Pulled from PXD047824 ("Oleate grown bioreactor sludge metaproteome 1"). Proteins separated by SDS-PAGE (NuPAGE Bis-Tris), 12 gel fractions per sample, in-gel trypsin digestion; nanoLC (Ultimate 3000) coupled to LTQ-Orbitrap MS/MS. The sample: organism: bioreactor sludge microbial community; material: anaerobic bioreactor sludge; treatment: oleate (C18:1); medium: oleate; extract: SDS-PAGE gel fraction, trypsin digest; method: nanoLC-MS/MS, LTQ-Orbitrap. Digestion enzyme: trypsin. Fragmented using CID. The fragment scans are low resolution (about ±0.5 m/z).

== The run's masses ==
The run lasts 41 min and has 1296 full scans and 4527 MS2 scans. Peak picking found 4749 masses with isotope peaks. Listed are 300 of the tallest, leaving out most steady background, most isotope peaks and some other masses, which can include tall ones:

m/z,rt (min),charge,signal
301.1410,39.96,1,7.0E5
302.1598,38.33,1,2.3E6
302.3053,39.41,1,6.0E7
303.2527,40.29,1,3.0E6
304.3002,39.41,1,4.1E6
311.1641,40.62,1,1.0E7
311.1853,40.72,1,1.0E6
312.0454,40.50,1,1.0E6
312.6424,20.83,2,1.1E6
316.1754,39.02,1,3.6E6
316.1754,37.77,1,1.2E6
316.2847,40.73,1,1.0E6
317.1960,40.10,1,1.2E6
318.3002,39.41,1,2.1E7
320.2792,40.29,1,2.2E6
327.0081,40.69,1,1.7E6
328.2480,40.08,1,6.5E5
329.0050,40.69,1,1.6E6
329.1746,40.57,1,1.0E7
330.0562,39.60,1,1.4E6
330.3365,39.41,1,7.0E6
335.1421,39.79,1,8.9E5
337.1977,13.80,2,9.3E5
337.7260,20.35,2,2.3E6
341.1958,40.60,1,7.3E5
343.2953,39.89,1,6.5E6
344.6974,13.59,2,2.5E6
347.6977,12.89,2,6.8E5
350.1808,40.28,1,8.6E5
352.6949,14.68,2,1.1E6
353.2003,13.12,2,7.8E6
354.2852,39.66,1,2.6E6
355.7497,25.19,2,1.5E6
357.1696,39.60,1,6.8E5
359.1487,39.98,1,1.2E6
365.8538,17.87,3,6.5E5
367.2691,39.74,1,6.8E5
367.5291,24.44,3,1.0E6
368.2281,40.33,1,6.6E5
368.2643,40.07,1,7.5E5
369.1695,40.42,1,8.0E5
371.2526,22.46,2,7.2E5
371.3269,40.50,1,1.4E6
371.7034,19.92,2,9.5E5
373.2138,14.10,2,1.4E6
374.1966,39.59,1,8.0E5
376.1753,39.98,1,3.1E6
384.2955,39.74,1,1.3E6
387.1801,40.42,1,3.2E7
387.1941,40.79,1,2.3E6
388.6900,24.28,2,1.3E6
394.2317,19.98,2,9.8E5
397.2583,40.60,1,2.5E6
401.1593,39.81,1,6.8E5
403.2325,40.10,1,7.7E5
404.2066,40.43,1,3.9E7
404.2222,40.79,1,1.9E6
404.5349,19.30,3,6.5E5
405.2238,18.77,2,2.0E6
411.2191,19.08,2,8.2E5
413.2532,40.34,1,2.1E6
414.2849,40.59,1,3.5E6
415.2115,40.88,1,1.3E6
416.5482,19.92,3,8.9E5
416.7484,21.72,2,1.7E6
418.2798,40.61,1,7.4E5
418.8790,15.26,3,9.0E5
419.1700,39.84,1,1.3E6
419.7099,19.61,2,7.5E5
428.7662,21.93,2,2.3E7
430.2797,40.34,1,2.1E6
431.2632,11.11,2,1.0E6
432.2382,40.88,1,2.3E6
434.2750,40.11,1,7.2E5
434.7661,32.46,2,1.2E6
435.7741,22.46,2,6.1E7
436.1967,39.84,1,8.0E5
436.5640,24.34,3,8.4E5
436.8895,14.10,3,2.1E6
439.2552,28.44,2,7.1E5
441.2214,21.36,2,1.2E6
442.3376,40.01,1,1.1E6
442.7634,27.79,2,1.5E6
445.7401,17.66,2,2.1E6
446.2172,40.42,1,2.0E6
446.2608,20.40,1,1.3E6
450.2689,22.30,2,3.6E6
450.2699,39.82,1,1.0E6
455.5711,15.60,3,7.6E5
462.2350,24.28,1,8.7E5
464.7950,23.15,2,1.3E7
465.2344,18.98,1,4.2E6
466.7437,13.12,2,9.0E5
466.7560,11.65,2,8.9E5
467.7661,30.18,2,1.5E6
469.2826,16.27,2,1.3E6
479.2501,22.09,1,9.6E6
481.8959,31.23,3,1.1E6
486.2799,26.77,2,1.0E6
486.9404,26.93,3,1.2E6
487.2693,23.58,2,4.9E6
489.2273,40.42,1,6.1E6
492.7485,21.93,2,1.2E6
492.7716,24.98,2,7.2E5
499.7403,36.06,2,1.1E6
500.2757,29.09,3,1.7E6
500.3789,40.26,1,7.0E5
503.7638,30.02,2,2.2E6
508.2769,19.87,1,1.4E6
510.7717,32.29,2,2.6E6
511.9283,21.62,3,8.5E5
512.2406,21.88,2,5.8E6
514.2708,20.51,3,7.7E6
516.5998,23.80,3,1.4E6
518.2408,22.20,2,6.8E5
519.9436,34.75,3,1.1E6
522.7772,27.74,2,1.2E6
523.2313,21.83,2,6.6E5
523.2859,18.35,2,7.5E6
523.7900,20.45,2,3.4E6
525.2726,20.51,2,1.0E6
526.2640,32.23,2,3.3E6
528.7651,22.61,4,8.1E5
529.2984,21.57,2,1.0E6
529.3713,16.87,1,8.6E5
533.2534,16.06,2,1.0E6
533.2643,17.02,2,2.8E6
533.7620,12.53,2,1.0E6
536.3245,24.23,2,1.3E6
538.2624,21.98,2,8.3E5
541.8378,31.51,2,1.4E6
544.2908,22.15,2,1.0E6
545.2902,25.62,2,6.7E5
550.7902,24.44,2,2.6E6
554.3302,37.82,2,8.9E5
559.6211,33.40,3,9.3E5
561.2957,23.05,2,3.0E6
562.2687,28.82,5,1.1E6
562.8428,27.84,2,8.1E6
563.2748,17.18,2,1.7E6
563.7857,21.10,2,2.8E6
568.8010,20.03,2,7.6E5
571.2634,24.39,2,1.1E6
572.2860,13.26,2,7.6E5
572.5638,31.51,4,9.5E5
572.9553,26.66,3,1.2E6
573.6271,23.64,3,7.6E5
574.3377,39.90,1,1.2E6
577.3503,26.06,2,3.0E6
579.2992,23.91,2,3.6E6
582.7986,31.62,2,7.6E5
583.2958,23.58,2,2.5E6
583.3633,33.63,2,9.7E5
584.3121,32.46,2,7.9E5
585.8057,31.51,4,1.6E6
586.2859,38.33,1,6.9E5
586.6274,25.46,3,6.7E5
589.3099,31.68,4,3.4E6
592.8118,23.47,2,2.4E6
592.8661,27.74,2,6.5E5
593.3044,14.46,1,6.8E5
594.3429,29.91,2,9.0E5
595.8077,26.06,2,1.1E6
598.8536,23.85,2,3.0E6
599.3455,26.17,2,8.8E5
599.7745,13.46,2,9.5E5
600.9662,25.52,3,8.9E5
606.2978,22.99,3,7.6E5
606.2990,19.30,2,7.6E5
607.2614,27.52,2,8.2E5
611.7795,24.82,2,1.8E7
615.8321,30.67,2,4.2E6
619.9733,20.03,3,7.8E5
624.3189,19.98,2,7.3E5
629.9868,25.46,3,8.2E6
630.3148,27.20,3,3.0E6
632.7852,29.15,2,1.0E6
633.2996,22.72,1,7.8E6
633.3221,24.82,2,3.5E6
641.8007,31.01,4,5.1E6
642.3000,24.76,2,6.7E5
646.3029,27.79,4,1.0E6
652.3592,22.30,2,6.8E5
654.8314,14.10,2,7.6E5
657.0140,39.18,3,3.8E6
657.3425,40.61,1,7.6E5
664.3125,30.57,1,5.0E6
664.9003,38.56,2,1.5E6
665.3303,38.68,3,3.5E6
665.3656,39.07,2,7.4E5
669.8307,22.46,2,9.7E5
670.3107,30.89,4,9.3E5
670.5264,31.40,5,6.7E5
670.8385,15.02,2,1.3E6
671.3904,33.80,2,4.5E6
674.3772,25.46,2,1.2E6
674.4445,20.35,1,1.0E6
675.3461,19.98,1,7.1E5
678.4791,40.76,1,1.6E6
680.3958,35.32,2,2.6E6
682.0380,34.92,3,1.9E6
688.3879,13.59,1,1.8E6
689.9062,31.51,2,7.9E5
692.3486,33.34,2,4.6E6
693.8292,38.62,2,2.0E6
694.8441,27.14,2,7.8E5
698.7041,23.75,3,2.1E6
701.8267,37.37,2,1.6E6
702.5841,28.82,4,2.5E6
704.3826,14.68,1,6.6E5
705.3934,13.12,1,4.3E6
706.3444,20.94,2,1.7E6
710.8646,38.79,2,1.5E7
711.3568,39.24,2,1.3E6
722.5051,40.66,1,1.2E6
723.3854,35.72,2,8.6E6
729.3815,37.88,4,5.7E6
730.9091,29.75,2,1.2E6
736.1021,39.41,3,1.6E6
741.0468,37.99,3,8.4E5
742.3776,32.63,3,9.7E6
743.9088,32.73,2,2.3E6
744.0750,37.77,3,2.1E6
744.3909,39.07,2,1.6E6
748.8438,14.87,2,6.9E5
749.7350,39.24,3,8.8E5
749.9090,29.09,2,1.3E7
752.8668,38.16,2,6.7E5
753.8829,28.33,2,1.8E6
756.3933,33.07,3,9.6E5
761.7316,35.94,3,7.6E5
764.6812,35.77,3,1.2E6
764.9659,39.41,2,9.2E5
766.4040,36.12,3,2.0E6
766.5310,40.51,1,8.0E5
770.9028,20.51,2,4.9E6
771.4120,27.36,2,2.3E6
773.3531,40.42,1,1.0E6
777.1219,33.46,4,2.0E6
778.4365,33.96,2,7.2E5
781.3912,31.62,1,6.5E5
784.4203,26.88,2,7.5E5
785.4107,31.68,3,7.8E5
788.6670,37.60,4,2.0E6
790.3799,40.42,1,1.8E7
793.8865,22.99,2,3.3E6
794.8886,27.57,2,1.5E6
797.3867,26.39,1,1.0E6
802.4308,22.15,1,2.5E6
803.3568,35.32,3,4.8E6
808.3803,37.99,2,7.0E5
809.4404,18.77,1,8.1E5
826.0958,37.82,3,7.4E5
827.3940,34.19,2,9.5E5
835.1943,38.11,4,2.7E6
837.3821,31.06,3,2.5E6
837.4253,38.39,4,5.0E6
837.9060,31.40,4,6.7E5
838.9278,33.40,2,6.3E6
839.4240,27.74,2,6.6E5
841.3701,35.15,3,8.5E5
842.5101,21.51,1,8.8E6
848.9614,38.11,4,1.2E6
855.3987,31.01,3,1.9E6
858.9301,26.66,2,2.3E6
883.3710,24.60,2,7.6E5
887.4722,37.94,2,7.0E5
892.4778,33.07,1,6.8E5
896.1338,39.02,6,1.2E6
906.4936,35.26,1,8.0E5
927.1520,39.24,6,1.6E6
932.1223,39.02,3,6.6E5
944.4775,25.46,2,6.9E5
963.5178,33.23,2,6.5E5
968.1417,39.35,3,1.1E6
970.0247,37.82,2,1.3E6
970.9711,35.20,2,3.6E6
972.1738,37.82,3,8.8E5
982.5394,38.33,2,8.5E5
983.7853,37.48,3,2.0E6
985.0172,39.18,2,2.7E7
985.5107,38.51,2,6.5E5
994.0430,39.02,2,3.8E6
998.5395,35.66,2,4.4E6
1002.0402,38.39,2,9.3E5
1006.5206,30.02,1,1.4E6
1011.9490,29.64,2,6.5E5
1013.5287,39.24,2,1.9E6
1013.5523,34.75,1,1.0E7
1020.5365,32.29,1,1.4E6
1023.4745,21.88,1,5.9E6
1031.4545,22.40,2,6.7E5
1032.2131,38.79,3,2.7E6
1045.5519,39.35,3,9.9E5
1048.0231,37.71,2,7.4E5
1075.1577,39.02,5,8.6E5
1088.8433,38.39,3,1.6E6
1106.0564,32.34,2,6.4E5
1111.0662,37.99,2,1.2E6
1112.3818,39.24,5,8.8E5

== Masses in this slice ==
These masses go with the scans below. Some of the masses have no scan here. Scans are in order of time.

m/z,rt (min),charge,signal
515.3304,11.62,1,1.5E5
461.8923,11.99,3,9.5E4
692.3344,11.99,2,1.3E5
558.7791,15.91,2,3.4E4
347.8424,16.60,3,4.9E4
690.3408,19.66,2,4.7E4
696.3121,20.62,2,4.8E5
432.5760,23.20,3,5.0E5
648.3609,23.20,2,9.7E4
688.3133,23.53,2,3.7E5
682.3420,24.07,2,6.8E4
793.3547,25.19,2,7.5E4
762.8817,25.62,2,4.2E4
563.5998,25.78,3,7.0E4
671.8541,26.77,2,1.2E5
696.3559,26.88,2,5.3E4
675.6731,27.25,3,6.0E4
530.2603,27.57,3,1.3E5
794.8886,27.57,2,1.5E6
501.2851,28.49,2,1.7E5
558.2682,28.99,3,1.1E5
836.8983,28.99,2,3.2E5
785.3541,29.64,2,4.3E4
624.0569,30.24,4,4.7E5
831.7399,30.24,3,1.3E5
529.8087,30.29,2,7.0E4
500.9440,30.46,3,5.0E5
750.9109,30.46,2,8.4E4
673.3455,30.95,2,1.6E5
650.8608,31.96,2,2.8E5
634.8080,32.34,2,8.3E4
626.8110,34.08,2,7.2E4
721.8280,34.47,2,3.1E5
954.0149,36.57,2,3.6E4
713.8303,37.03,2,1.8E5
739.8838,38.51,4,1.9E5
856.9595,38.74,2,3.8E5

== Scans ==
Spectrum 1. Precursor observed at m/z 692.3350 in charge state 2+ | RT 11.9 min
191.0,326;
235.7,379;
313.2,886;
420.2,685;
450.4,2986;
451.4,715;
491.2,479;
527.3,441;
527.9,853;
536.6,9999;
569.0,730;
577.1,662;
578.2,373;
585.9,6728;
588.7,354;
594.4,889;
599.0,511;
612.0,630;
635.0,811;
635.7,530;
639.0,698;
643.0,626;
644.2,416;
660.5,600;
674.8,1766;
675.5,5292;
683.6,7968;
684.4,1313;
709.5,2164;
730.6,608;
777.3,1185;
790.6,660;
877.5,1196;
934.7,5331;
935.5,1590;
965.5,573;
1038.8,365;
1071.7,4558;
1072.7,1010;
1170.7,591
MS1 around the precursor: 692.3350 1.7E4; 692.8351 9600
Peptide candidates:
1) NVVHGSDSPASASR | almost certain
Peak labels:
ion	m/z
y(4)	420.2
y(5)	491.2
y(7)	675.5
y(8)	790.6
y(9)	877.5
y(10)	934.7
y(11)	1071.7
y(11)++	536.6
y(12)	1170.7
y(12)++	585.9
y(13)++	635.7
b(3)	313.2
b(4)	450.4
b(6)	594.4
b(7)	709.5
parent-H2O++	683.6
b(4) 13C	451.4
y(10) 13C	935.5
y(11) 13C	1072.7

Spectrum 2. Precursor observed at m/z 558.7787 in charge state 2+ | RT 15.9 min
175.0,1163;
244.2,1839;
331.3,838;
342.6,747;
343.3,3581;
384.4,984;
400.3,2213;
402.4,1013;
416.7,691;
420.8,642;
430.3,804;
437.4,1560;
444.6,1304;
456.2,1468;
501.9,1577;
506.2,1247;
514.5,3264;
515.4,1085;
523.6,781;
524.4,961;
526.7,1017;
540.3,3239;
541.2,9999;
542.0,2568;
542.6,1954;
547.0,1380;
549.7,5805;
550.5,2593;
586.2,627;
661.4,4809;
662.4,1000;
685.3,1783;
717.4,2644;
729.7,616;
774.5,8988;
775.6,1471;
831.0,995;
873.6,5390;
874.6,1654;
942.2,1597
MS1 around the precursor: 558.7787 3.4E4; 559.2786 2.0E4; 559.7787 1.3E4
Peptide candidates:
1) NEVLM(+15.99)NPQR | almost certain
Peak labels:
ion	m/z
y(1)	175.0
y(3)	400.3
y(4)	514.5
y(5)	661.4
y(5)++	331.3
y(6)	774.5
y(7)	873.6
y(7)++	437.4
y(8)++	501.9
b(2)	244.2
b(3)	343.3
b(4)	456.2
b(6)	717.4
b(5)-NH3	586.2
parent-H2O++	549.7
y(4) 13C	515.4
y(5) 13C	662.4
y(6) 13C	775.6
y(7) 13C	874.6

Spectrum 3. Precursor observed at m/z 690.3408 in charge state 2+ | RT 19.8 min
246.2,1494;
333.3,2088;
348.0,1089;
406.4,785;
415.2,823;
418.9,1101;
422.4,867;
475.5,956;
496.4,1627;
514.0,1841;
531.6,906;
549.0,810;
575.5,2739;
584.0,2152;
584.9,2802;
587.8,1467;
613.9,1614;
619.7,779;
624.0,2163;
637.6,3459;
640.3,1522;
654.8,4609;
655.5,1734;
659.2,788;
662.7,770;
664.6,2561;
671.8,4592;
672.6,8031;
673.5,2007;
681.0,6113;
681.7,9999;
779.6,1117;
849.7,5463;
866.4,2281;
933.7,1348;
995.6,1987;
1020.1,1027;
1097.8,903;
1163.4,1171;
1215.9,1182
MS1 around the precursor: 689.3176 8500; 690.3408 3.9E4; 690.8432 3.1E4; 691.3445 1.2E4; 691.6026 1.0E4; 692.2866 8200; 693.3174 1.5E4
Peptide candidates:
1) LVATESGM(+15.99)ELGEK | almost certain
Peak labels:
ion	m/z
y(3)	333.3
y(5)	575.5
y(7)	779.6
y(8)	866.4
y(9)	995.6
y(10)++	549.0
b(5)-H2O	496.4
b(7)-H2O	640.3
parent-H2O++	681.7

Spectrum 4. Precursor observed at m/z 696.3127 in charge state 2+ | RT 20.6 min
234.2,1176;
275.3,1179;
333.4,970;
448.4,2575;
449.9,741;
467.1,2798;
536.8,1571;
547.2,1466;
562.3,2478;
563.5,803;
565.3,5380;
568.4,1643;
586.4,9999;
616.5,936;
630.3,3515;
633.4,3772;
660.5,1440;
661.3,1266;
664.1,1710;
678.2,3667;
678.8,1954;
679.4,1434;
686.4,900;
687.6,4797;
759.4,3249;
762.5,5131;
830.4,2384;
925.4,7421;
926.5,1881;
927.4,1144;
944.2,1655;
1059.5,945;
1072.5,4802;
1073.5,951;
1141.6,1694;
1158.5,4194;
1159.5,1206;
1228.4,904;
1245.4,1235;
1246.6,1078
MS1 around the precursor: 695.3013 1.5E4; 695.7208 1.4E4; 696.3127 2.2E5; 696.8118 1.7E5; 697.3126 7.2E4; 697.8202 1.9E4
Peptide candidates:
1) GYVM(+15.99)YEANDVSK | almost certain
Peak labels:
ion	m/z
y(2)	234.2
y(3)	333.4
y(4)	448.4
y(5)	562.3
y(6)	633.4
y(7)	762.5
y(8)	925.4
y(9)	1072.5
y(9)++	536.8
y(10)++	586.4
b(4)	467.1
b(5)	630.3
b(6)	759.4
b(7)	830.4
b(8)	944.2
b(9)	1059.5
b(10)	1158.5
b(11)	1245.4
b(10)-NH3	1141.6
b(11)-NH3	1228.4
parent-H2O++	687.6
y(9) 13C	1073.5
b(10) 13C	1159.5

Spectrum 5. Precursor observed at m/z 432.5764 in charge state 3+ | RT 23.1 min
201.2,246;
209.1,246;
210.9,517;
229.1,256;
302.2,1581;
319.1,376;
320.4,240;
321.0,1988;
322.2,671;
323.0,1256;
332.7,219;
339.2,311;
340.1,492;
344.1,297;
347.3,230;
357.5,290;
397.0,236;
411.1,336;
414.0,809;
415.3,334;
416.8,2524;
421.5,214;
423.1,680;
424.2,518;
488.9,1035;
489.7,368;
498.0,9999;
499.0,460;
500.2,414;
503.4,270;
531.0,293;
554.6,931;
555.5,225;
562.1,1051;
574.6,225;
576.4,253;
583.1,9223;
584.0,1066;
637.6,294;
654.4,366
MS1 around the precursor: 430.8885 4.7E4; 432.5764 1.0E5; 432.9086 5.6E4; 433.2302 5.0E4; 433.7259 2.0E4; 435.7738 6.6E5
Peptide candidates:
1) MGIPIAATAHSVK | highly likely
Peak labels:
ion	m/z
y(10)++	498.0
y(11)++	554.6
y(12)++	583.1
b(3)	302.2
b(7)	654.4
b(9)++	414.0
y(10)-H2O++	488.9

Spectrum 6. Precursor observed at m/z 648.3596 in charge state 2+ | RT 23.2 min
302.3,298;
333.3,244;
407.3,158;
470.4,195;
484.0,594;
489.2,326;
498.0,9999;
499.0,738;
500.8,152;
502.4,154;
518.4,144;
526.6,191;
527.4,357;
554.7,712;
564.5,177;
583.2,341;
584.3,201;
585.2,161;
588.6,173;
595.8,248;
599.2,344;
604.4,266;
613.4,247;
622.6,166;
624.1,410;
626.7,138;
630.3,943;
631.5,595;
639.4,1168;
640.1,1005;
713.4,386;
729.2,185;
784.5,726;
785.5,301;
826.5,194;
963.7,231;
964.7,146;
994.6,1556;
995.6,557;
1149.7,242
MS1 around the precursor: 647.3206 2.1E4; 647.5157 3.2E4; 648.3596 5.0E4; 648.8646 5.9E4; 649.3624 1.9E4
Same neutral mass as scan 5, at another charge and at about the same time. Recurring here: that scan's b(3), y(10)++ and y(11)++.
Peptide candidates:
1) MGIPIAATAHSVK | almost certain
Peak labels:
ion	m/z
y(3)	333.3
y(4)	470.4
y(7)	713.4
y(8)	784.5
y(10)	994.6
y(10)++	498.0
y(11)++	554.7
b(3)	302.3
b(10)	963.7
b(12)	1149.7
parent-H2O++	639.4
y(8) 13C	785.5
b(10) 13C	964.7
y(10) 13C	995.6

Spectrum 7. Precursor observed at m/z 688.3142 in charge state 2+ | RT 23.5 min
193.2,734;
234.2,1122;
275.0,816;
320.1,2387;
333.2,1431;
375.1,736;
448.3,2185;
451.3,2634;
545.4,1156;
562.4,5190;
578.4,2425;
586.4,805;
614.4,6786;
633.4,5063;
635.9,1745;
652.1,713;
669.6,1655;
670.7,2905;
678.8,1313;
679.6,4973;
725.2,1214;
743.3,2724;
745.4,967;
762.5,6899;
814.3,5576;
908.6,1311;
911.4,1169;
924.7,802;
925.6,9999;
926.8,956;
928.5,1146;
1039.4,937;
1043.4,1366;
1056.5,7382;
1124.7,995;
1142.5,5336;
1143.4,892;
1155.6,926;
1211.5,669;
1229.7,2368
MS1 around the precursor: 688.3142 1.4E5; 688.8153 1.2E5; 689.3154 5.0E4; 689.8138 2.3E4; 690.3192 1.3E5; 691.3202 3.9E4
Relative to scan 4, the neutral mass is about 16.00 Da lighter. Shared peaks include scan 4's y(2), y(3), y(4), y(5), y(6), y(7) and y(8). Shifted by that mass: that scan's b(4) to 451.3, b(5) to 614.4, b(6) to 743.3, b(7) to 814.3, b(8) to 928.5.
Peptide candidates:
1) GYVMYEANDVSK | almost certain
Peak labels:
ion	m/z
y(2)	234.2
y(3)	333.2
y(4)	448.3
y(5)	562.4
y(6)	633.4
y(7)	762.5
y(8)	925.6
y(9)	1056.5
y(10)	1155.6
y(10)++	578.4
b(3)	320.1
b(4)	451.3
b(5)	614.4
b(6)	743.3
b(7)	814.3
b(8)	928.5
b(9)	1043.4
b(10)	1142.5
b(11)	1229.7
y(5)-NH3	545.4
y(7)-NH3	745.4
b(8)-NH3	911.4
b(10)-H2O	1124.7
b(11)-H2O	1211.5
a(2)	193.2
a(5)	586.4
parent-H2O++	679.6
b(10) 13C	1143.4

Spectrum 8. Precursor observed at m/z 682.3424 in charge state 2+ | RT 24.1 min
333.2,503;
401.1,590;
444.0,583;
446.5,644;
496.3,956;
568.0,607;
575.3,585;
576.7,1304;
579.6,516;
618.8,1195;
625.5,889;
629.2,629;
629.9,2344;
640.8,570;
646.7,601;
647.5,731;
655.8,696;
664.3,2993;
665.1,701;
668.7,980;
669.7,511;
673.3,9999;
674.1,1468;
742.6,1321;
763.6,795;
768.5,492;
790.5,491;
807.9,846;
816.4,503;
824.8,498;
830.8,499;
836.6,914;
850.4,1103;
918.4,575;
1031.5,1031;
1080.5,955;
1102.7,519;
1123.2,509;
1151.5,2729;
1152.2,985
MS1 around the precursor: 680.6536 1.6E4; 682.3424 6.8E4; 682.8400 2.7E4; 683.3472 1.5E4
Compared with scan 3, this peptide measures about 16.00 Da lighter. Shared peaks include scan 3's y(3) and y(5). Shifted by that mass: scan 3's y(8) to 850.4.
Peptide candidates:
1) LVATESGMELGEK | almost certain
Peak labels:
ion	m/z
y(3)	333.2
y(5)	575.3
y(8)	850.4
y(10)	1080.5
y(11)	1151.5
y(11)++	576.7
b(9)	918.4
b(10)	1031.5
b(5)-H2O	496.3
parent-H2O++	673.3

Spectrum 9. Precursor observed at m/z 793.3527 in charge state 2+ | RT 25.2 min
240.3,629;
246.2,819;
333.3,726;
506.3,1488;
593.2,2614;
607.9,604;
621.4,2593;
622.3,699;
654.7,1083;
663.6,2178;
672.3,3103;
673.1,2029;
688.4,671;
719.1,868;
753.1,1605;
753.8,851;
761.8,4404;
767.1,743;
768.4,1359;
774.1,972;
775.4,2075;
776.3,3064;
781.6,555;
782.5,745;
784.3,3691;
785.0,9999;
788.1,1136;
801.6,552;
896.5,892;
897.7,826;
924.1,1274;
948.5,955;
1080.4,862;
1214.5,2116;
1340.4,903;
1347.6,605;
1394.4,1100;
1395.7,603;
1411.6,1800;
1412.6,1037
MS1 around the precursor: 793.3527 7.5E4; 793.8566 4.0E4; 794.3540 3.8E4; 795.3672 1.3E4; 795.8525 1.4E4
Peptide candidates:
1) LEENGM(+15.99)QFDM(+15.99)LAR | almost certain
Peak labels:
ion	m/z
y(2)	246.2
y(4)	506.3
y(5)	621.4
y(6)	768.4
y(7)	896.5
y(10)	1214.5
y(10)++	607.9
b(9)	1080.4
b(11)	1340.4
b(12)	1411.6
b(7)-NH3	801.6
b(8)-NH3	948.5
y(11)++ or b(6)-H2O	672.3
parent-H2O++	784.3
y(5) 13C	622.3
b(12) 13C	1412.6

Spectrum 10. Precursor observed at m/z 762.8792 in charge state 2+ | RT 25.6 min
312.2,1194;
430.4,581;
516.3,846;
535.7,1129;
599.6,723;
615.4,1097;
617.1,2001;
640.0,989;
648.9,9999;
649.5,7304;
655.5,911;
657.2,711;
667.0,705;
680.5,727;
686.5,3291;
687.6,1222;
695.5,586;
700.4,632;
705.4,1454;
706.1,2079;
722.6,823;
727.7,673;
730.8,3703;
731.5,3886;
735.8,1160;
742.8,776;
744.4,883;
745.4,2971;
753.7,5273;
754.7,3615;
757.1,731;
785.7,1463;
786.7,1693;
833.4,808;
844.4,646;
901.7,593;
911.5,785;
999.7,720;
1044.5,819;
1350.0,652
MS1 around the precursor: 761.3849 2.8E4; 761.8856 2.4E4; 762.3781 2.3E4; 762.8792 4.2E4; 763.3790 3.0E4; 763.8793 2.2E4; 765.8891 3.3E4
Peptide candidates:
1) DIPEADVVAVM(+15.99)GHR | almost certain
Peak labels:
ion	m/z
y(2)	312.2
y(4)	516.3
y(5)	615.4
y(6)	686.5
y(7)	785.7
y(9)	999.7
y(12)++	648.9
y(13)++	705.4
y(12)-H2O++	640.0
b(7)-H2O	722.6
b(13)-H2O++	667.0
parent-H2O++	753.7
y(6) 13C	687.6

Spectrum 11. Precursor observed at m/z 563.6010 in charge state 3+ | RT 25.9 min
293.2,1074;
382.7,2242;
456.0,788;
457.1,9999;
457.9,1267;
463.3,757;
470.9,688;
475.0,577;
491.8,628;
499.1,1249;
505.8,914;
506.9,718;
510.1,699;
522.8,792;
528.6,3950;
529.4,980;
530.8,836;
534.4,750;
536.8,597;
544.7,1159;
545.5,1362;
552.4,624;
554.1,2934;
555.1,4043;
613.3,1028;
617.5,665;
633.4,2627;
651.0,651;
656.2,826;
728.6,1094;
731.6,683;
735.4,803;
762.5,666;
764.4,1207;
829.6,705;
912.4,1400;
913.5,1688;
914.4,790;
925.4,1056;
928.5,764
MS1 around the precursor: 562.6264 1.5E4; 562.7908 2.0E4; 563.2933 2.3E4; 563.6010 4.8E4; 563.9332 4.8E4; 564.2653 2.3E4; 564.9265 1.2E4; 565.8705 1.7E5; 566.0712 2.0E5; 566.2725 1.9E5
Compared with scan 4, this peptide measures about 297.17 Da heavier. Recurring here: scan 4's y(6), y(7), y(8) and y(9)++. Shifted by that mass: that scan's b(4) to 764.4 (b(7) here).
Peptide candidates:
1) LPSGYVM(+15.99)YEANDVSK | highly likely
Peak labels:
ion	m/z
y(6)	633.4
y(7)	762.5
y(8)	925.4
y(8)++	463.3
y(9)++	536.8
b(6)	617.5
b(7)	764.4
b(7)++	382.7
b(9)++	528.6
b(13)++	728.6
b(10)-H2O++	555.1

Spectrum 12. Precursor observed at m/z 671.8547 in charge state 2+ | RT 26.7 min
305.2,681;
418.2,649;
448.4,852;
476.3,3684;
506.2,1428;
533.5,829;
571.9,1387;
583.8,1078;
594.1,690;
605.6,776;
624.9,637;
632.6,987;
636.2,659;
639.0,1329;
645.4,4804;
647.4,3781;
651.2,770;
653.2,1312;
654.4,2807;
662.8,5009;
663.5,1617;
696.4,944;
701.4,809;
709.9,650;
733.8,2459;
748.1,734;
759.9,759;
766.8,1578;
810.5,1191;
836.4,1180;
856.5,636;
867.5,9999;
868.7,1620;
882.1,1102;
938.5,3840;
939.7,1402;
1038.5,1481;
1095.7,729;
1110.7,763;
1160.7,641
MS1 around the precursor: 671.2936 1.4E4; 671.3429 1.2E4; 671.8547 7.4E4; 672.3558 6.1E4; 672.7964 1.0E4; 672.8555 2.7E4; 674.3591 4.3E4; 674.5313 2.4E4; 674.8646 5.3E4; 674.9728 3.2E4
Peptide candidates:
1) YGALAGYGTAIASK | highly likely
Peak labels:
ion	m/z
y(3)	305.2
y(4)	418.2
y(7)	647.4
y(8)	810.5
y(9)	867.5
y(10)	938.5
b(5)	476.3
b(6)	533.5
b(7)	696.4
b(11)	1038.5
b(9)-H2O	836.4
a(5)	448.4
parent-H2O++	662.8
y(9) 13C	868.7
y(10) 13C	939.7

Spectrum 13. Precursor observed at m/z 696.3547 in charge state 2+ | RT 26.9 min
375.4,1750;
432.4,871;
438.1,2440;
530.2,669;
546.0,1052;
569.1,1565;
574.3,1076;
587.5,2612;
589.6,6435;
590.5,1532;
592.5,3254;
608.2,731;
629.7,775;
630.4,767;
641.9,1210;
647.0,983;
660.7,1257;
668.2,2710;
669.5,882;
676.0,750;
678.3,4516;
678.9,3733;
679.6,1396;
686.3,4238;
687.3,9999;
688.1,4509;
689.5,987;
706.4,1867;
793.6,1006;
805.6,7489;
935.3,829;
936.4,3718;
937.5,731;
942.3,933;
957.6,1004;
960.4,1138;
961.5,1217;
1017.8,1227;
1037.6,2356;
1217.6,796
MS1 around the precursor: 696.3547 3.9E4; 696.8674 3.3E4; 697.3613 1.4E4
Peptide candidates:
1) VLAATMVNC(+57.02)GSLR | highly likely
Peak labels:
ion	m/z
y(3)	375.4
y(4)	432.4
y(5)	592.5
y(6)	706.4
y(7)	805.6
y(8)	936.4
y(9)	1037.6
y(12)++	647.0
b(6)	587.5
b(7)	686.3
b(9)	960.4
b(10)	1017.8
b(12)	1217.6
y(5)-H2O	574.3
y(6)-NH3	689.5
y(10)-H2O++	546.0
parent-H2O++	687.3
y(8) 13C	937.5

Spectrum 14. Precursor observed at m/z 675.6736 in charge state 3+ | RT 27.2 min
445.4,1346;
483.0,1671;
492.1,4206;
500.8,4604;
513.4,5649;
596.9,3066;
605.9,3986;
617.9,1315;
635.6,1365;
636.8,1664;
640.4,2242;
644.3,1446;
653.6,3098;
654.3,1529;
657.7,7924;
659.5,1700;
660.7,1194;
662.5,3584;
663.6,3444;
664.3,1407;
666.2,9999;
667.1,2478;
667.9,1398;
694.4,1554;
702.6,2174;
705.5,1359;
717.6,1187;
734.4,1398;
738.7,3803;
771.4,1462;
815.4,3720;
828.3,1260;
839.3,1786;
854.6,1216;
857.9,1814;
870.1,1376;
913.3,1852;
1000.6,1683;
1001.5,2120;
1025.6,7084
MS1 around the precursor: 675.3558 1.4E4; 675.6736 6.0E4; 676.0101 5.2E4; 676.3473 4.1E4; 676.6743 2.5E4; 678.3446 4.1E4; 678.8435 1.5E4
Peptide candidates:
1) LSAYHAQTQPLIDYYNK | highly likely
Peak labels:
ion	m/z
y(5)	702.6
y(6)	815.4
y(8)	1025.6
y(8)++	513.4
y(15)++	913.3
b(7)	771.4
b(9)	1000.6
b(9)++	500.8
b(11)++	605.9
b(12)++	662.5
b(12)-H2O++	653.6

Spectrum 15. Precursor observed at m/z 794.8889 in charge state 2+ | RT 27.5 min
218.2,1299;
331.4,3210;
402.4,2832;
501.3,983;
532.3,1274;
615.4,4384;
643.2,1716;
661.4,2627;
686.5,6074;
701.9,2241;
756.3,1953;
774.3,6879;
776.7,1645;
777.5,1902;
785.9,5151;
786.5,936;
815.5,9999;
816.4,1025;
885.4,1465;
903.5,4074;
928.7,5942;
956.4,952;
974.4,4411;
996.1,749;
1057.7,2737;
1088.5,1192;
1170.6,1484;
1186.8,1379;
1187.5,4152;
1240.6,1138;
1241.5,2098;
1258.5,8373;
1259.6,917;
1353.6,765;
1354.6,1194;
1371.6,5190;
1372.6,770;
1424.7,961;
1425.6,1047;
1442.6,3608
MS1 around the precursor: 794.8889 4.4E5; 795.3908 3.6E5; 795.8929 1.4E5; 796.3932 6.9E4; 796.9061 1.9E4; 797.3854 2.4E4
Peptide candidates:
1) GETDEEIEANVALAK | almost certain
Peak labels:
ion	m/z
y(2)	218.2
y(3)	331.4
y(4)	402.4
y(5)	501.3
y(6)	615.4
y(7)	686.5
y(8)	815.5
y(9)	928.7
y(10)	1057.7
y(11)	1186.8
y(13)++	701.9
b(5)	532.3
b(6)	661.4
b(7)	774.3
b(8)	903.5
b(9)	974.4
b(10)	1088.5
b(11)	1187.5
b(12)	1258.5
b(13)	1371.6
b(14)	1442.6
b(6)-H2O	643.2
b(7)-H2O	756.3
b(8)-H2O	885.4
b(9)-H2O	956.4
b(11)-NH3	1170.6
b(12)-H2O	1240.6
b(12)-NH3	1241.5
b(13)-H2O	1353.6
b(13)-NH3	1354.6
b(14)-H2O	1424.7
b(14)-NH3	1425.6
parent-H2O++	785.9
y(8) 13C	816.4
b(12) 13C	1259.6
b(13) 13C	1372.6

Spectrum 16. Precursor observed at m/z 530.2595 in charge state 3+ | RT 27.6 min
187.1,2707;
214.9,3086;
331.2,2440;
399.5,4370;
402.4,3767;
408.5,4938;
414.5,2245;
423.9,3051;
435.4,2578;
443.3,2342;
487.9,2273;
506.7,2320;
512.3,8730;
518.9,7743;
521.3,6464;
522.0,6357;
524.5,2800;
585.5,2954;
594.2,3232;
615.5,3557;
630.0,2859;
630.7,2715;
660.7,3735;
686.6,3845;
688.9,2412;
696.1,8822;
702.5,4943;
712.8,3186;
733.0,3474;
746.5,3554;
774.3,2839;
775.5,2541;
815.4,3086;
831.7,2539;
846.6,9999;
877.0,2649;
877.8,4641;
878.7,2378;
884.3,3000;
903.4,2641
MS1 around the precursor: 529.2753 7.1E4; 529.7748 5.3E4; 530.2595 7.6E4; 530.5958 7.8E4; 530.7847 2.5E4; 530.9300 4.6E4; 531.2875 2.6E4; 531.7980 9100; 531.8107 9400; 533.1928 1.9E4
The same neutral mass as scan 15, in a different charge state and at about the same time. Recurring here: scan 15's b(7), b(8), y(3), y(4), y(6) and y(8).
Peptide candidates:
1) GETDEEIEANVALAK | almost certain
Peak labels:
ion	m/z
y(3)	331.2
y(4)	402.4
y(6)	615.5
y(8)	815.4
y(8)++	408.5
b(2)	187.1
b(7)	774.3
b(8)	903.4
b(9)++	487.9
b(12)++	630.0
b(8)-H2O++	443.3
b(14)-H2O++	712.8
b(11)++ or y(11)++	594.2
b(13)++ or y(7)	686.6
parent-H2O+++	524.5

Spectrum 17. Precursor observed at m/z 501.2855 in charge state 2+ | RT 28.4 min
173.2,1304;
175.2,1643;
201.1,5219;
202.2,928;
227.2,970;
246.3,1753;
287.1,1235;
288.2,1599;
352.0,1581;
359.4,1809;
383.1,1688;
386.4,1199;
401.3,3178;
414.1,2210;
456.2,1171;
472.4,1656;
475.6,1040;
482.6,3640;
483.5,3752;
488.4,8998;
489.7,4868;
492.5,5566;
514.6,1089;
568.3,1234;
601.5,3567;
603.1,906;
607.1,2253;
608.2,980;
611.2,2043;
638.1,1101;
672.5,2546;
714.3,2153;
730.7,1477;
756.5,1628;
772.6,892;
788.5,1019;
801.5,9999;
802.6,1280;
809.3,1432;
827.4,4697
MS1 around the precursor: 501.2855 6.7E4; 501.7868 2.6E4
Peptide candidates:
1) SLEALELAR | almost certain
Peak labels:
ion	m/z
y(1)	175.2
y(2)	246.3
y(3)	359.4
y(4)	488.4
y(5)	601.5
y(6)	672.5
y(7)	801.5
b(2)	201.1
b(4)	401.3
b(7)	756.5
b(8)	827.4
a(2)	173.2
parent-H2O++	492.5
y(7) 13C	802.6

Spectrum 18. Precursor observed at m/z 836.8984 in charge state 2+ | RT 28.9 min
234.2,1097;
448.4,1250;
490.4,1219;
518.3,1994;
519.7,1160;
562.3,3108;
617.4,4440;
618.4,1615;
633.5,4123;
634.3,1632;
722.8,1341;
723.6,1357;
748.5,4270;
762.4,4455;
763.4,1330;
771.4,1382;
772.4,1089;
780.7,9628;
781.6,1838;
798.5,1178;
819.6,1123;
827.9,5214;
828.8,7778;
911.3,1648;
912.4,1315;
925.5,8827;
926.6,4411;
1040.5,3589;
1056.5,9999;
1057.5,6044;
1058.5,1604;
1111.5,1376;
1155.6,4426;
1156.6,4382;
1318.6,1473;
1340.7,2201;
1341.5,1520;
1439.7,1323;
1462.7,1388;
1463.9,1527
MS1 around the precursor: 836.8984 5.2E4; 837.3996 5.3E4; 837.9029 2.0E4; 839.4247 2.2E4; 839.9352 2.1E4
Compared with scan 11, the neutral mass is about 16.00 Da lighter. The peaks in common include scan 11's b(6), y(6), y(7) and y(8). Moved by the same mass: that scan's b(7) to 748.5.
Peptide candidates:
1) LPSGYVMYEANDVSK | almost certain
Peak labels:
ion	m/z
y(2)	234.2
y(4)	448.4
y(5)	562.3
y(6)	633.5
y(7)	762.4
y(8)	925.5
y(9)	1056.5
y(10)	1155.6
y(11)	1318.6
y(13)	1462.7
y(14)++	780.7
b(5)	518.3
b(6)	617.4
b(7)	748.5
b(9)	1040.5
b(10)	1111.5
b(12)	1340.7
b(13)	1439.7
y(14)-H2O++	771.4
a(5)	490.4
parent-H2O++	827.9
parent-NH3++	828.8
b(6) 13C	618.4
y(7) 13C	763.4
y(8) 13C	926.6
y(9) 13C	1057.5
b(12) 13C	1341.5
y(13) 13C	1463.9

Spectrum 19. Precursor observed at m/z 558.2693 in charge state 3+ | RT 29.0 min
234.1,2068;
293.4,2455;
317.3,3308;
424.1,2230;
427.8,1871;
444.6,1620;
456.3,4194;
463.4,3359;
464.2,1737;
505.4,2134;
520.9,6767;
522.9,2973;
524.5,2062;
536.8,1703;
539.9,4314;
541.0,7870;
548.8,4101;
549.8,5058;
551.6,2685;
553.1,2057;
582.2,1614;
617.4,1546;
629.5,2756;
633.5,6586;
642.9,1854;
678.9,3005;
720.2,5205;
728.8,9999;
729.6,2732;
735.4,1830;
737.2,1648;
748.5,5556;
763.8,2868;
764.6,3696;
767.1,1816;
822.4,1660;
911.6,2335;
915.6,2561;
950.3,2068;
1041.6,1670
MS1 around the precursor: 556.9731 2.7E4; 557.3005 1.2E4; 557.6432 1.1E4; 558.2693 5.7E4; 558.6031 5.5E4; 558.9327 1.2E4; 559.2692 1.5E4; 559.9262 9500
The same neutral mass as scan 18, in a different charge state and at about the same time. Shared peaks include scan 18's b(6), b(7), y(2) and y(6).
Peptide candidates:
1) LPSGYVMYEANDVSK | highly likely
Peak labels:
ion	m/z
y(2)	234.1
y(6)	633.5
y(6)++	317.3
y(8)++	463.4
b(6)	617.4
b(7)	748.5
b(8)	911.6
b(8)++	456.3
b(9)++	520.9
b(13)++	720.2
b(14)++	763.8

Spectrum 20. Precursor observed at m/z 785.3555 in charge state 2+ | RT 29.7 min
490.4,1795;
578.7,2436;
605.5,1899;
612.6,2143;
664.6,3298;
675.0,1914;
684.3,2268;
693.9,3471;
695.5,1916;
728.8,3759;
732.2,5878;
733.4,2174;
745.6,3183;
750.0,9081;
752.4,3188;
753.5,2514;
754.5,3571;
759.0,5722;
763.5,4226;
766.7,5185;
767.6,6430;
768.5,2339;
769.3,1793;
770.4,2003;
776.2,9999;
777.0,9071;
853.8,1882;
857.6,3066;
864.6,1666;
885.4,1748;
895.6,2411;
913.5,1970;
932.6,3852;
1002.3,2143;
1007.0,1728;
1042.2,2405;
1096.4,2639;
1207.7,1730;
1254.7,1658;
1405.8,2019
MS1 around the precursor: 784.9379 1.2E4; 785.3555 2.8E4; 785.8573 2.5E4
Against scan 9, this peptide measures about 15.99 Da lighter. Moved by the same mass: scan 9's y(4) to 490.4, y(5) to 605.5, y(6) to 752.4.
Peptide candidates:
1) LEENGM(+15.99)QFDMLAR | highly likely
Peak labels:
ion	m/z
y(4)	490.4
y(5)	605.5
y(6)	752.4
y(11)++	664.6
y(12)++	728.8
parent-H2O++	776.2

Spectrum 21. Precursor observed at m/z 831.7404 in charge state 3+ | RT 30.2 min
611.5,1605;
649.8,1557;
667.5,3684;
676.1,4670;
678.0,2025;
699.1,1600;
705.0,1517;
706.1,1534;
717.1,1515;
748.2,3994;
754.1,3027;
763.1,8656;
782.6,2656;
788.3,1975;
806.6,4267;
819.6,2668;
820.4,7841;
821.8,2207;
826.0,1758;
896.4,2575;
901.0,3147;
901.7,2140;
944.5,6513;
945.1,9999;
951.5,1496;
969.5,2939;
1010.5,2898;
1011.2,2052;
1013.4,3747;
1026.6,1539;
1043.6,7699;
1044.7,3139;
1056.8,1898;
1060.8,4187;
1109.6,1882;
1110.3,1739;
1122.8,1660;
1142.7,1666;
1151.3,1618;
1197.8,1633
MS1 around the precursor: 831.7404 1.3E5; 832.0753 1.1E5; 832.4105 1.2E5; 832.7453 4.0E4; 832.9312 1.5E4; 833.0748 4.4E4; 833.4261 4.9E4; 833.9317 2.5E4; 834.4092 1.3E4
Peptide candidates:
1) SFFSHSIYGGGGPGVFNGNHVVTR | almost certain
Peak labels:
ion	m/z
y(5)	611.5
y(7)	782.6
y(8)	896.4
y(9)	1043.6
y(10)	1142.7
y(14)++	706.1
y(16)++	763.1
y(18)++	901.0
y(19)++	944.5
y(20)++	1013.4
y(21)++	1056.8
y(21)+++	705.0
b(7)	806.6
b(8)	969.5
b(9)	1026.6
b(12)	1197.8
b(20)++	1010.5
b(22)++	1109.6
b(8)-H2O	951.5
b(14)-H2O++	667.5
b(15)-H2O++	717.1
b(23)-H2O++	1151.3
y(20)+++ or b(14)++	676.1
y(22)+++ or y(16)-H2O++	754.1
parent-H2O+++	826.0
y(9) 13C	1044.7

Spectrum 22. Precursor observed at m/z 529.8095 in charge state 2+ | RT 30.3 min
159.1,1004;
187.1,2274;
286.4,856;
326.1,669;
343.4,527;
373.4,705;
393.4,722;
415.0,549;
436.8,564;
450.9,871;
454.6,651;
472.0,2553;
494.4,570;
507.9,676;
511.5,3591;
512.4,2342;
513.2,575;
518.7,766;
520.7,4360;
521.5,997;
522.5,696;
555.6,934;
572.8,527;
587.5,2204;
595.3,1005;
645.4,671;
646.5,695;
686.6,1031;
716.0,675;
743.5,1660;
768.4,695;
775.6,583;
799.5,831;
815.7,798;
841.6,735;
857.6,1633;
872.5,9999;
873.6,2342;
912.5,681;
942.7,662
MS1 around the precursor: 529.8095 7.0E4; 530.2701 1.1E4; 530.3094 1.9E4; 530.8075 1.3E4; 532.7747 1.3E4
Peptide candidates:
1) SVEGVDVLLK | almost certain
Peak labels:
ion	m/z
y(5)	587.5
y(6)	686.6
y(7)	743.5
y(8)	872.5
y(8)++	436.8
b(2)	187.1
b(8)	799.5
b(9)	912.5
a(2)	159.1
parent-H2O++	520.7
y(8) 13C	873.6

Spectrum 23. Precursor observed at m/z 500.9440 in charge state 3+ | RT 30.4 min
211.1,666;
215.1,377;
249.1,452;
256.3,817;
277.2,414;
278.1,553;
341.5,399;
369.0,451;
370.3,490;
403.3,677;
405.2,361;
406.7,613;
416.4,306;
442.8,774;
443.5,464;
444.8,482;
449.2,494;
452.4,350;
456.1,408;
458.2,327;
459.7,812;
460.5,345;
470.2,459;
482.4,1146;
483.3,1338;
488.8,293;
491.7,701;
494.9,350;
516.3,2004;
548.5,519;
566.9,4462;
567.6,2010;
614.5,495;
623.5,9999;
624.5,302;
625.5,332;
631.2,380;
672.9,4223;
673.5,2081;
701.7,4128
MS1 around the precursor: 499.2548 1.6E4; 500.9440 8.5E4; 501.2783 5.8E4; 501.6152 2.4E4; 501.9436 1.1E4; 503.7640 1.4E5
Peptide candidates:
1) VGVITILYDHSQR | almost certain
Peak labels:
ion	m/z
y(6)++	403.3
y(7)++	459.7
y(8)++	516.3
y(9)++	566.9
y(10)++	623.5
y(11)++	672.9
y(12)++	701.7
b(3)	256.3
b(5)	470.2

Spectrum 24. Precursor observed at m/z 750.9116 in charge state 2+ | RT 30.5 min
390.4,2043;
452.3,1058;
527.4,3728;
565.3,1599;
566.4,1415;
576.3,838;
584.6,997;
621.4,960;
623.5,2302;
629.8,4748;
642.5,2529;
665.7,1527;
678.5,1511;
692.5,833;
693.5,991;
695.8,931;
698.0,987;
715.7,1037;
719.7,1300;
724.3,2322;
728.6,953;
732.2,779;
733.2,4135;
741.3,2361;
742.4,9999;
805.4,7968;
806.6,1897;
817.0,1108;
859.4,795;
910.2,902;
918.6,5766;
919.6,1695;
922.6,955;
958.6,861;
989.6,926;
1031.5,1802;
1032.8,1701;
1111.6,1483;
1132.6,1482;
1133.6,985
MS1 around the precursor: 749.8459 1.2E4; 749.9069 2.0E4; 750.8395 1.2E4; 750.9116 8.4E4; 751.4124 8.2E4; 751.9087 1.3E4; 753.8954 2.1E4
Peptide candidates:
1) VGVITILYDHSQR | almost certain
Peak labels:
ion	m/z
y(3)	390.4
y(4)	527.4
y(5)	642.5
y(6)	805.4
y(7)	918.6
y(8)	1031.5
y(9)	1132.6
y(10)++	623.5
b(8)	859.4
b(10)	1111.6
b(5)-H2O	452.3
b(6)-H2O	565.3
b(7)-H2O	678.5
parent-H2O++	742.4
y(6) 13C	806.6
y(7) 13C	919.6
y(9) 13C	1133.6

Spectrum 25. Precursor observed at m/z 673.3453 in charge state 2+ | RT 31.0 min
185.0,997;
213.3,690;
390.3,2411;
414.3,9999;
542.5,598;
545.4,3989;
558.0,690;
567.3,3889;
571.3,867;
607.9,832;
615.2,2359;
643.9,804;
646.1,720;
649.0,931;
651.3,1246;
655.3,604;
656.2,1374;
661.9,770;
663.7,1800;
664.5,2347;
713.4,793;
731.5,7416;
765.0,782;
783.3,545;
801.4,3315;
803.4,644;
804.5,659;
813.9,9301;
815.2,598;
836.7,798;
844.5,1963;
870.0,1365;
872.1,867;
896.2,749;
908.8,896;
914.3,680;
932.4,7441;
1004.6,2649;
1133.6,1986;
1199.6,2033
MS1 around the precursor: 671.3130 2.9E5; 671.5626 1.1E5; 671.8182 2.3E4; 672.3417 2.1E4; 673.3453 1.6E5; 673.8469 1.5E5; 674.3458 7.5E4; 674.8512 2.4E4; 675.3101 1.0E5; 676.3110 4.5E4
Peptide candidates:
1) VIEC(+57.02)IGEMPGLK | almost certain
Peak labels:
ion	m/z
y(4)	414.3
y(5)	545.4
y(7)	731.5
y(8)	844.5
y(9)	1004.6
y(10)	1133.6
y(10)++	567.3
b(2)	213.3
b(5)	615.2
b(7)	801.4
b(8)	932.4
b(11)	1199.6
y(7)-H2O	713.4
b(6)-NH3	655.3
parent-H2O++	664.5

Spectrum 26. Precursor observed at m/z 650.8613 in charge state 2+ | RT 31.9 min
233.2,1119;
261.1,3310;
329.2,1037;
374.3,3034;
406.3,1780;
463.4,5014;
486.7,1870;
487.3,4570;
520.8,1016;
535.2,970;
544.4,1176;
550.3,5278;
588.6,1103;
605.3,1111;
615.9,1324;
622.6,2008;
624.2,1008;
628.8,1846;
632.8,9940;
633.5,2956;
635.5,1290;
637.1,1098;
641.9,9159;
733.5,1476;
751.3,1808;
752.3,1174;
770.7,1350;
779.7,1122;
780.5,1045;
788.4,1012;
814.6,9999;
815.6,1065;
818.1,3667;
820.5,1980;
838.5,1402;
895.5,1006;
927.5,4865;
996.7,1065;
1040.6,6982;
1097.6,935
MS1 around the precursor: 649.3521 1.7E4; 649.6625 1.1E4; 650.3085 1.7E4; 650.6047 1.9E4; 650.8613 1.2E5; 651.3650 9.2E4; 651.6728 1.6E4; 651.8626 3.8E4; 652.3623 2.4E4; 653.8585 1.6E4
Peptide candidates:
1) LFILYTSGTTGK | almost certain
Peak labels:
ion	m/z
y(4)	406.3
y(5)	463.4
y(6)	550.3
y(8)	814.6
y(9)	927.5
y(10)	1040.6
y(10)++	520.8
b(2)	261.1
b(3)	374.3
b(4)	487.3
b(6)	751.3
b(7)	838.5
b(8)	895.5
b(9)	996.7
b(10)	1097.6
b(6)-H2O	733.5
b(7)-H2O	820.5
a(2)	233.2
parent-H2O++	641.9
y(8) 13C	815.6

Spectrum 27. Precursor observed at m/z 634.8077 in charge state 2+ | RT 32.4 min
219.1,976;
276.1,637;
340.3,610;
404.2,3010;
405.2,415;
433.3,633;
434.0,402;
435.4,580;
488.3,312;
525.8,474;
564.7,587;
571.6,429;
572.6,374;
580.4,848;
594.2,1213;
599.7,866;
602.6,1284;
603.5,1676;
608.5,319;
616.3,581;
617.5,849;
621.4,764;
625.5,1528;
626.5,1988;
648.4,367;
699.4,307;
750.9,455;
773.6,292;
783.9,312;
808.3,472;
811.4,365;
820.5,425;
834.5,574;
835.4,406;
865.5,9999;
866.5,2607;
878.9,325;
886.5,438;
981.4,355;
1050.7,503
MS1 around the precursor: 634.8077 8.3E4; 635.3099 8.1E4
Peptide candidates:
1) M(+15.99)AGQPFGEFLR | almost certain
Peak labels:
ion	m/z
y(3)	435.4
y(5)	621.4
y(7)	865.5
y(9)	1050.7
b(2)	219.1
b(3)	276.1
b(4)	404.2
b(6)	648.4
b(8)	834.5
b(9)	981.4
y(5)-H2O	603.5
b(4) 13C	405.2
y(7) 13C	866.5

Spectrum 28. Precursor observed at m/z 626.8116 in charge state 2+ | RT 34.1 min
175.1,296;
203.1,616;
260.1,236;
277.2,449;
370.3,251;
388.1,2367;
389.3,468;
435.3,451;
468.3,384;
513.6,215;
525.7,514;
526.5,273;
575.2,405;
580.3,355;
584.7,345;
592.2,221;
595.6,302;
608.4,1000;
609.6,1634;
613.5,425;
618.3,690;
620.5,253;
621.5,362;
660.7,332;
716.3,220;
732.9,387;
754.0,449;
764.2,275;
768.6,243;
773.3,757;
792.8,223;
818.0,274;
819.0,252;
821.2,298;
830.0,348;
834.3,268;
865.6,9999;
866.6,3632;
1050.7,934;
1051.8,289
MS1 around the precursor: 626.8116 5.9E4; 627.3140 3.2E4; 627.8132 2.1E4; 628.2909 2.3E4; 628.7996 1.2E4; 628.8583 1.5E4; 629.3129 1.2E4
Compared with scan 27, this peptide measures about 15.99 Da lighter. Recurring here: scan 27's y(3), y(5), y(7) and y(9). Moved by the same mass: scan 27's b(2) to 203.1, b(3) to 260.1, b(4) to 388.1.
Peptide candidates:
1) MAGQPFGEFLR | almost certain
Peak labels:
ion	m/z
y(3)	435.3
y(5)	621.5
y(6)	768.6
y(7)	865.6
y(9)	1050.7
b(2)	203.1
b(3)	260.1
b(4)	388.1
b(4)-H2O	370.3
b(5)-NH3	468.3
y(7) 13C	866.6
y(9) 13C	1051.8

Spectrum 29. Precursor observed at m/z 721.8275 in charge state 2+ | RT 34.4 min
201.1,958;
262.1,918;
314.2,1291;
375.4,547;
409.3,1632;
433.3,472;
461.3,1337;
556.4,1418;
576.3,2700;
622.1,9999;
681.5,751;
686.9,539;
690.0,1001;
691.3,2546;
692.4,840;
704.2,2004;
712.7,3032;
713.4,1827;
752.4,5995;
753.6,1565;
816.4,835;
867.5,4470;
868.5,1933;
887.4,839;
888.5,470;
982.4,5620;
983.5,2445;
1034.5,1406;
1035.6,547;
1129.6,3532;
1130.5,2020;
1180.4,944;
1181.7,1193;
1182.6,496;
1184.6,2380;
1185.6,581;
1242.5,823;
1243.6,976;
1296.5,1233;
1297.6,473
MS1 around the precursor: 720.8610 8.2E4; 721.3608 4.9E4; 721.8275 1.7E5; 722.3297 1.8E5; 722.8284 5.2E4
Peptide candidates:
1) AELFDDPVM(+15.99)FDK | almost certain
Peak labels:
ion	m/z
y(2)	262.1
y(3)	409.3
y(6)	752.4
y(7)	867.5
y(8)	982.4
y(9)	1129.6
y(10)	1242.5
y(10)++	622.1
b(2)	201.1
b(3)	314.2
b(4)	461.3
b(5)	576.3
b(6)	691.3
b(8)	887.4
b(9)	1034.5
b(10)	1181.7
b(11)	1296.5
a(4)	433.3
y(4) or y(9)-H2O++	556.4
parent-H2O++	712.7
b(6) 13C	692.4
y(6) 13C	753.6
y(7) 13C	868.5
b(8) 13C	888.5
y(8) 13C	983.5
b(9) 13C	1035.6
y(9) 13C	1130.5
b(10) 13C	1182.6
b(11) 13C	1297.6

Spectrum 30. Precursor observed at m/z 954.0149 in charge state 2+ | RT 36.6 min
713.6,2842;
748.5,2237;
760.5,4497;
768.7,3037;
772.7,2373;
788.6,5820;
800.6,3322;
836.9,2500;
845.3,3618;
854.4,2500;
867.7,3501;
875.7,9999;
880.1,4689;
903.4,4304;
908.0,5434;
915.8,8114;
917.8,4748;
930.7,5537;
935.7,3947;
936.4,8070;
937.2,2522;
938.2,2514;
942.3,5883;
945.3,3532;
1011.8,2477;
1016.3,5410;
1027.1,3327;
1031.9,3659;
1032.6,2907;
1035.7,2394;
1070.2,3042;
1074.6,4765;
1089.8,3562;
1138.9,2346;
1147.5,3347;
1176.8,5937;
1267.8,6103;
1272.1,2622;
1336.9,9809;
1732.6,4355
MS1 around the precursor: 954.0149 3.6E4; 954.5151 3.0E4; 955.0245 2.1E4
Peptide candidates:
1) AFIQTGISTIDGTNTLVR | highly likely
Peak labels:
ion	m/z
y(7)	760.5
y(8)	875.7
y(10)	1089.8
y(11)	1176.8
y(15)++	788.6
y(16)++	845.3
b(10)	1032.6
b(7)-H2O	713.6
b(8)-H2O	800.6
parent-H2O++	945.3

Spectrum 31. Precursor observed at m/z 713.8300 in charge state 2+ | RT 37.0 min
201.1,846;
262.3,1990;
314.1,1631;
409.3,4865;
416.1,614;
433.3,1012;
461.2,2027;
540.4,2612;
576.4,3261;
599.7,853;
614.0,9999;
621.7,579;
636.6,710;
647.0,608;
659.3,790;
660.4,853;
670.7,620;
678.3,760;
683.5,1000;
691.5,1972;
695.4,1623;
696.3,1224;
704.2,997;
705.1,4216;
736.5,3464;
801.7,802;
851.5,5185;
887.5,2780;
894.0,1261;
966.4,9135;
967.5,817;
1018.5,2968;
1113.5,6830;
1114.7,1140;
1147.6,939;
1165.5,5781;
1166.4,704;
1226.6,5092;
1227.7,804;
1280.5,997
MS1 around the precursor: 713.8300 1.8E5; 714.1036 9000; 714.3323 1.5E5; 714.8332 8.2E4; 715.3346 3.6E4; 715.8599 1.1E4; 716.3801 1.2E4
Relative to scan 29, the neutral mass is about 15.99 Da lighter. Recurring here: that scan's b(2), b(3), b(4), b(5), b(6), b(8), y(2) and y(3). Moved by the same mass: that scan's b(9) to 1018.5, b(10) to 1165.5, b(11) to 1280.5, y(6) to 736.5, y(7) to 851.5.
Peptide candidates:
1) AELFDDPVMFDK | almost certain
Peak labels:
ion	m/z
y(2)	262.3
y(3)	409.3
y(4)	540.4
y(6)	736.5
y(7)	851.5
y(8)	966.4
y(9)	1113.5
y(10)	1226.6
y(10)++	614.0
y(11)++	678.3
b(2)	201.1
b(3)	314.1
b(4)	461.2
b(5)	576.4
b(6)	691.5
b(8)	887.5
b(9)	1018.5
b(10)	1165.5
b(11)	1280.5
b(10)-H2O	1147.6
a(4)	433.3
parent-H2O++	705.1
y(8) 13C	967.5
y(9) 13C	1114.7
b(10) 13C	1166.4
y(10) 13C	1227.7

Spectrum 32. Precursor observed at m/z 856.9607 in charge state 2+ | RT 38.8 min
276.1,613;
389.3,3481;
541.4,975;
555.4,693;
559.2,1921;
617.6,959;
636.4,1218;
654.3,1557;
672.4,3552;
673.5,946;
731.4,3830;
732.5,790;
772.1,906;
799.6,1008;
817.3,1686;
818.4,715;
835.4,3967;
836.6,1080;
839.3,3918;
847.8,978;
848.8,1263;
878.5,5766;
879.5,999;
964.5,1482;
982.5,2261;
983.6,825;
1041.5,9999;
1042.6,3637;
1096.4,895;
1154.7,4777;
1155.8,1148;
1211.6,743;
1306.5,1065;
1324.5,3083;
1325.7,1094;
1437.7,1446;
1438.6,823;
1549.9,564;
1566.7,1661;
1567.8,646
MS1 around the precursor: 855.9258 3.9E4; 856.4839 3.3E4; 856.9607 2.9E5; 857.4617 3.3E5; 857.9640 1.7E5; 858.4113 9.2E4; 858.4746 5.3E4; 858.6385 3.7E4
Peptide candidates:
1) AVSSTLLYFNDIIEK | almost certain
Peak labels:
ion	m/z
y(2)	276.1
y(3)	389.3
y(5)	617.6
y(6)	731.4
y(7)	878.5
y(8)	1041.5
y(9)	1154.7
y(13)++	772.1
b(6)	559.2
b(7)	672.4
b(8)	835.4
b(9)	982.5
b(10)	1096.4
b(11)	1211.6
b(12)	1324.5
b(13)	1437.7
b(14)	1566.7
b(6)-H2O	541.4
b(7)-H2O	654.3
b(8)-H2O	817.3
b(9)-H2O	964.5
b(12)-H2O	1306.5
b(14)-NH3	1549.9
parent-H2O++	847.8
parent-NH3++	848.8
b(7) 13C	673.5
y(6) 13C	732.5
b(8)-H2O 13C	818.4
b(8) 13C	836.6
y(7) 13C	879.5
b(9) 13C	983.6
y(8) 13C	1042.6
y(9) 13C	1155.8
b(12) 13C	1325.7
b(13) 13C	1438.6
b(14) 13C	1567.8

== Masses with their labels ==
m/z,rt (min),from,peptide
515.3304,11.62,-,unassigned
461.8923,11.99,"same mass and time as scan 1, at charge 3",NVVHGSDSPASASR
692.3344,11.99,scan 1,NVVHGSDSPASASR
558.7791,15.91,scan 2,NEVLM(+15.99)NPQR
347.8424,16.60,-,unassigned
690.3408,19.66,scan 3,LVATESGM(+15.99)ELGEK
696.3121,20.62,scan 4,GYVM(+15.99)YEANDVSK
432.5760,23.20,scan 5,MGIPIAATAHSVK
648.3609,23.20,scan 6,MGIPIAATAHSVK
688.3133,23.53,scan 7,GYVMYEANDVSK
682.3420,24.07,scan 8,LVATESGMELGEK
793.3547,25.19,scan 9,LEENGM(+15.99)QFDM(+15.99)LAR
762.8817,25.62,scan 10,DIPEADVVAVM(+15.99)GHR
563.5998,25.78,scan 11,LPSGYVM(+15.99)YEANDVSK
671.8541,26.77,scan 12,YGALAGYGTAIASK
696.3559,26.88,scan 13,VLAATMVNC(+57.02)GSLR
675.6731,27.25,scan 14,LSAYHAQTQPLIDYYNK
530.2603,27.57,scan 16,GETDEEIEANVALAK
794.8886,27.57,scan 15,GETDEEIEANVALAK
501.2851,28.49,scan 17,SLEALELAR
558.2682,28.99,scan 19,LPSGYVMYEANDVSK
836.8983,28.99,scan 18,LPSGYVMYEANDVSK
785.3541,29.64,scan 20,LEENGM(+15.99)QFDMLAR
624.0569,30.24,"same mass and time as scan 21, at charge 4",SFFSHSIYGGGGPGVFNGNHVVTR
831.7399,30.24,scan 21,SFFSHSIYGGGGPGVFNGNHVVTR
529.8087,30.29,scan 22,SVEGVDVLLK
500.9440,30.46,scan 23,VGVITILYDHSQR
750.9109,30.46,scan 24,VGVITILYDHSQR
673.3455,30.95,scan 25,VIEC(+57.02)IGEMPGLK
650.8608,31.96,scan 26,LFILYTSGTTGK
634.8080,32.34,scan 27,M(+15.99)AGQPFGEFLR
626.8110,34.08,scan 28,MAGQPFGEFLR
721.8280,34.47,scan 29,AELFDDPVM(+15.99)FDK
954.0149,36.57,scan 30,AFIQTGISTIDGTNTLVR
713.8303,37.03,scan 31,AELFDDPVMFDK
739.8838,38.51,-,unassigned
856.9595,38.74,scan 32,AVSSTLLYFNDIIEK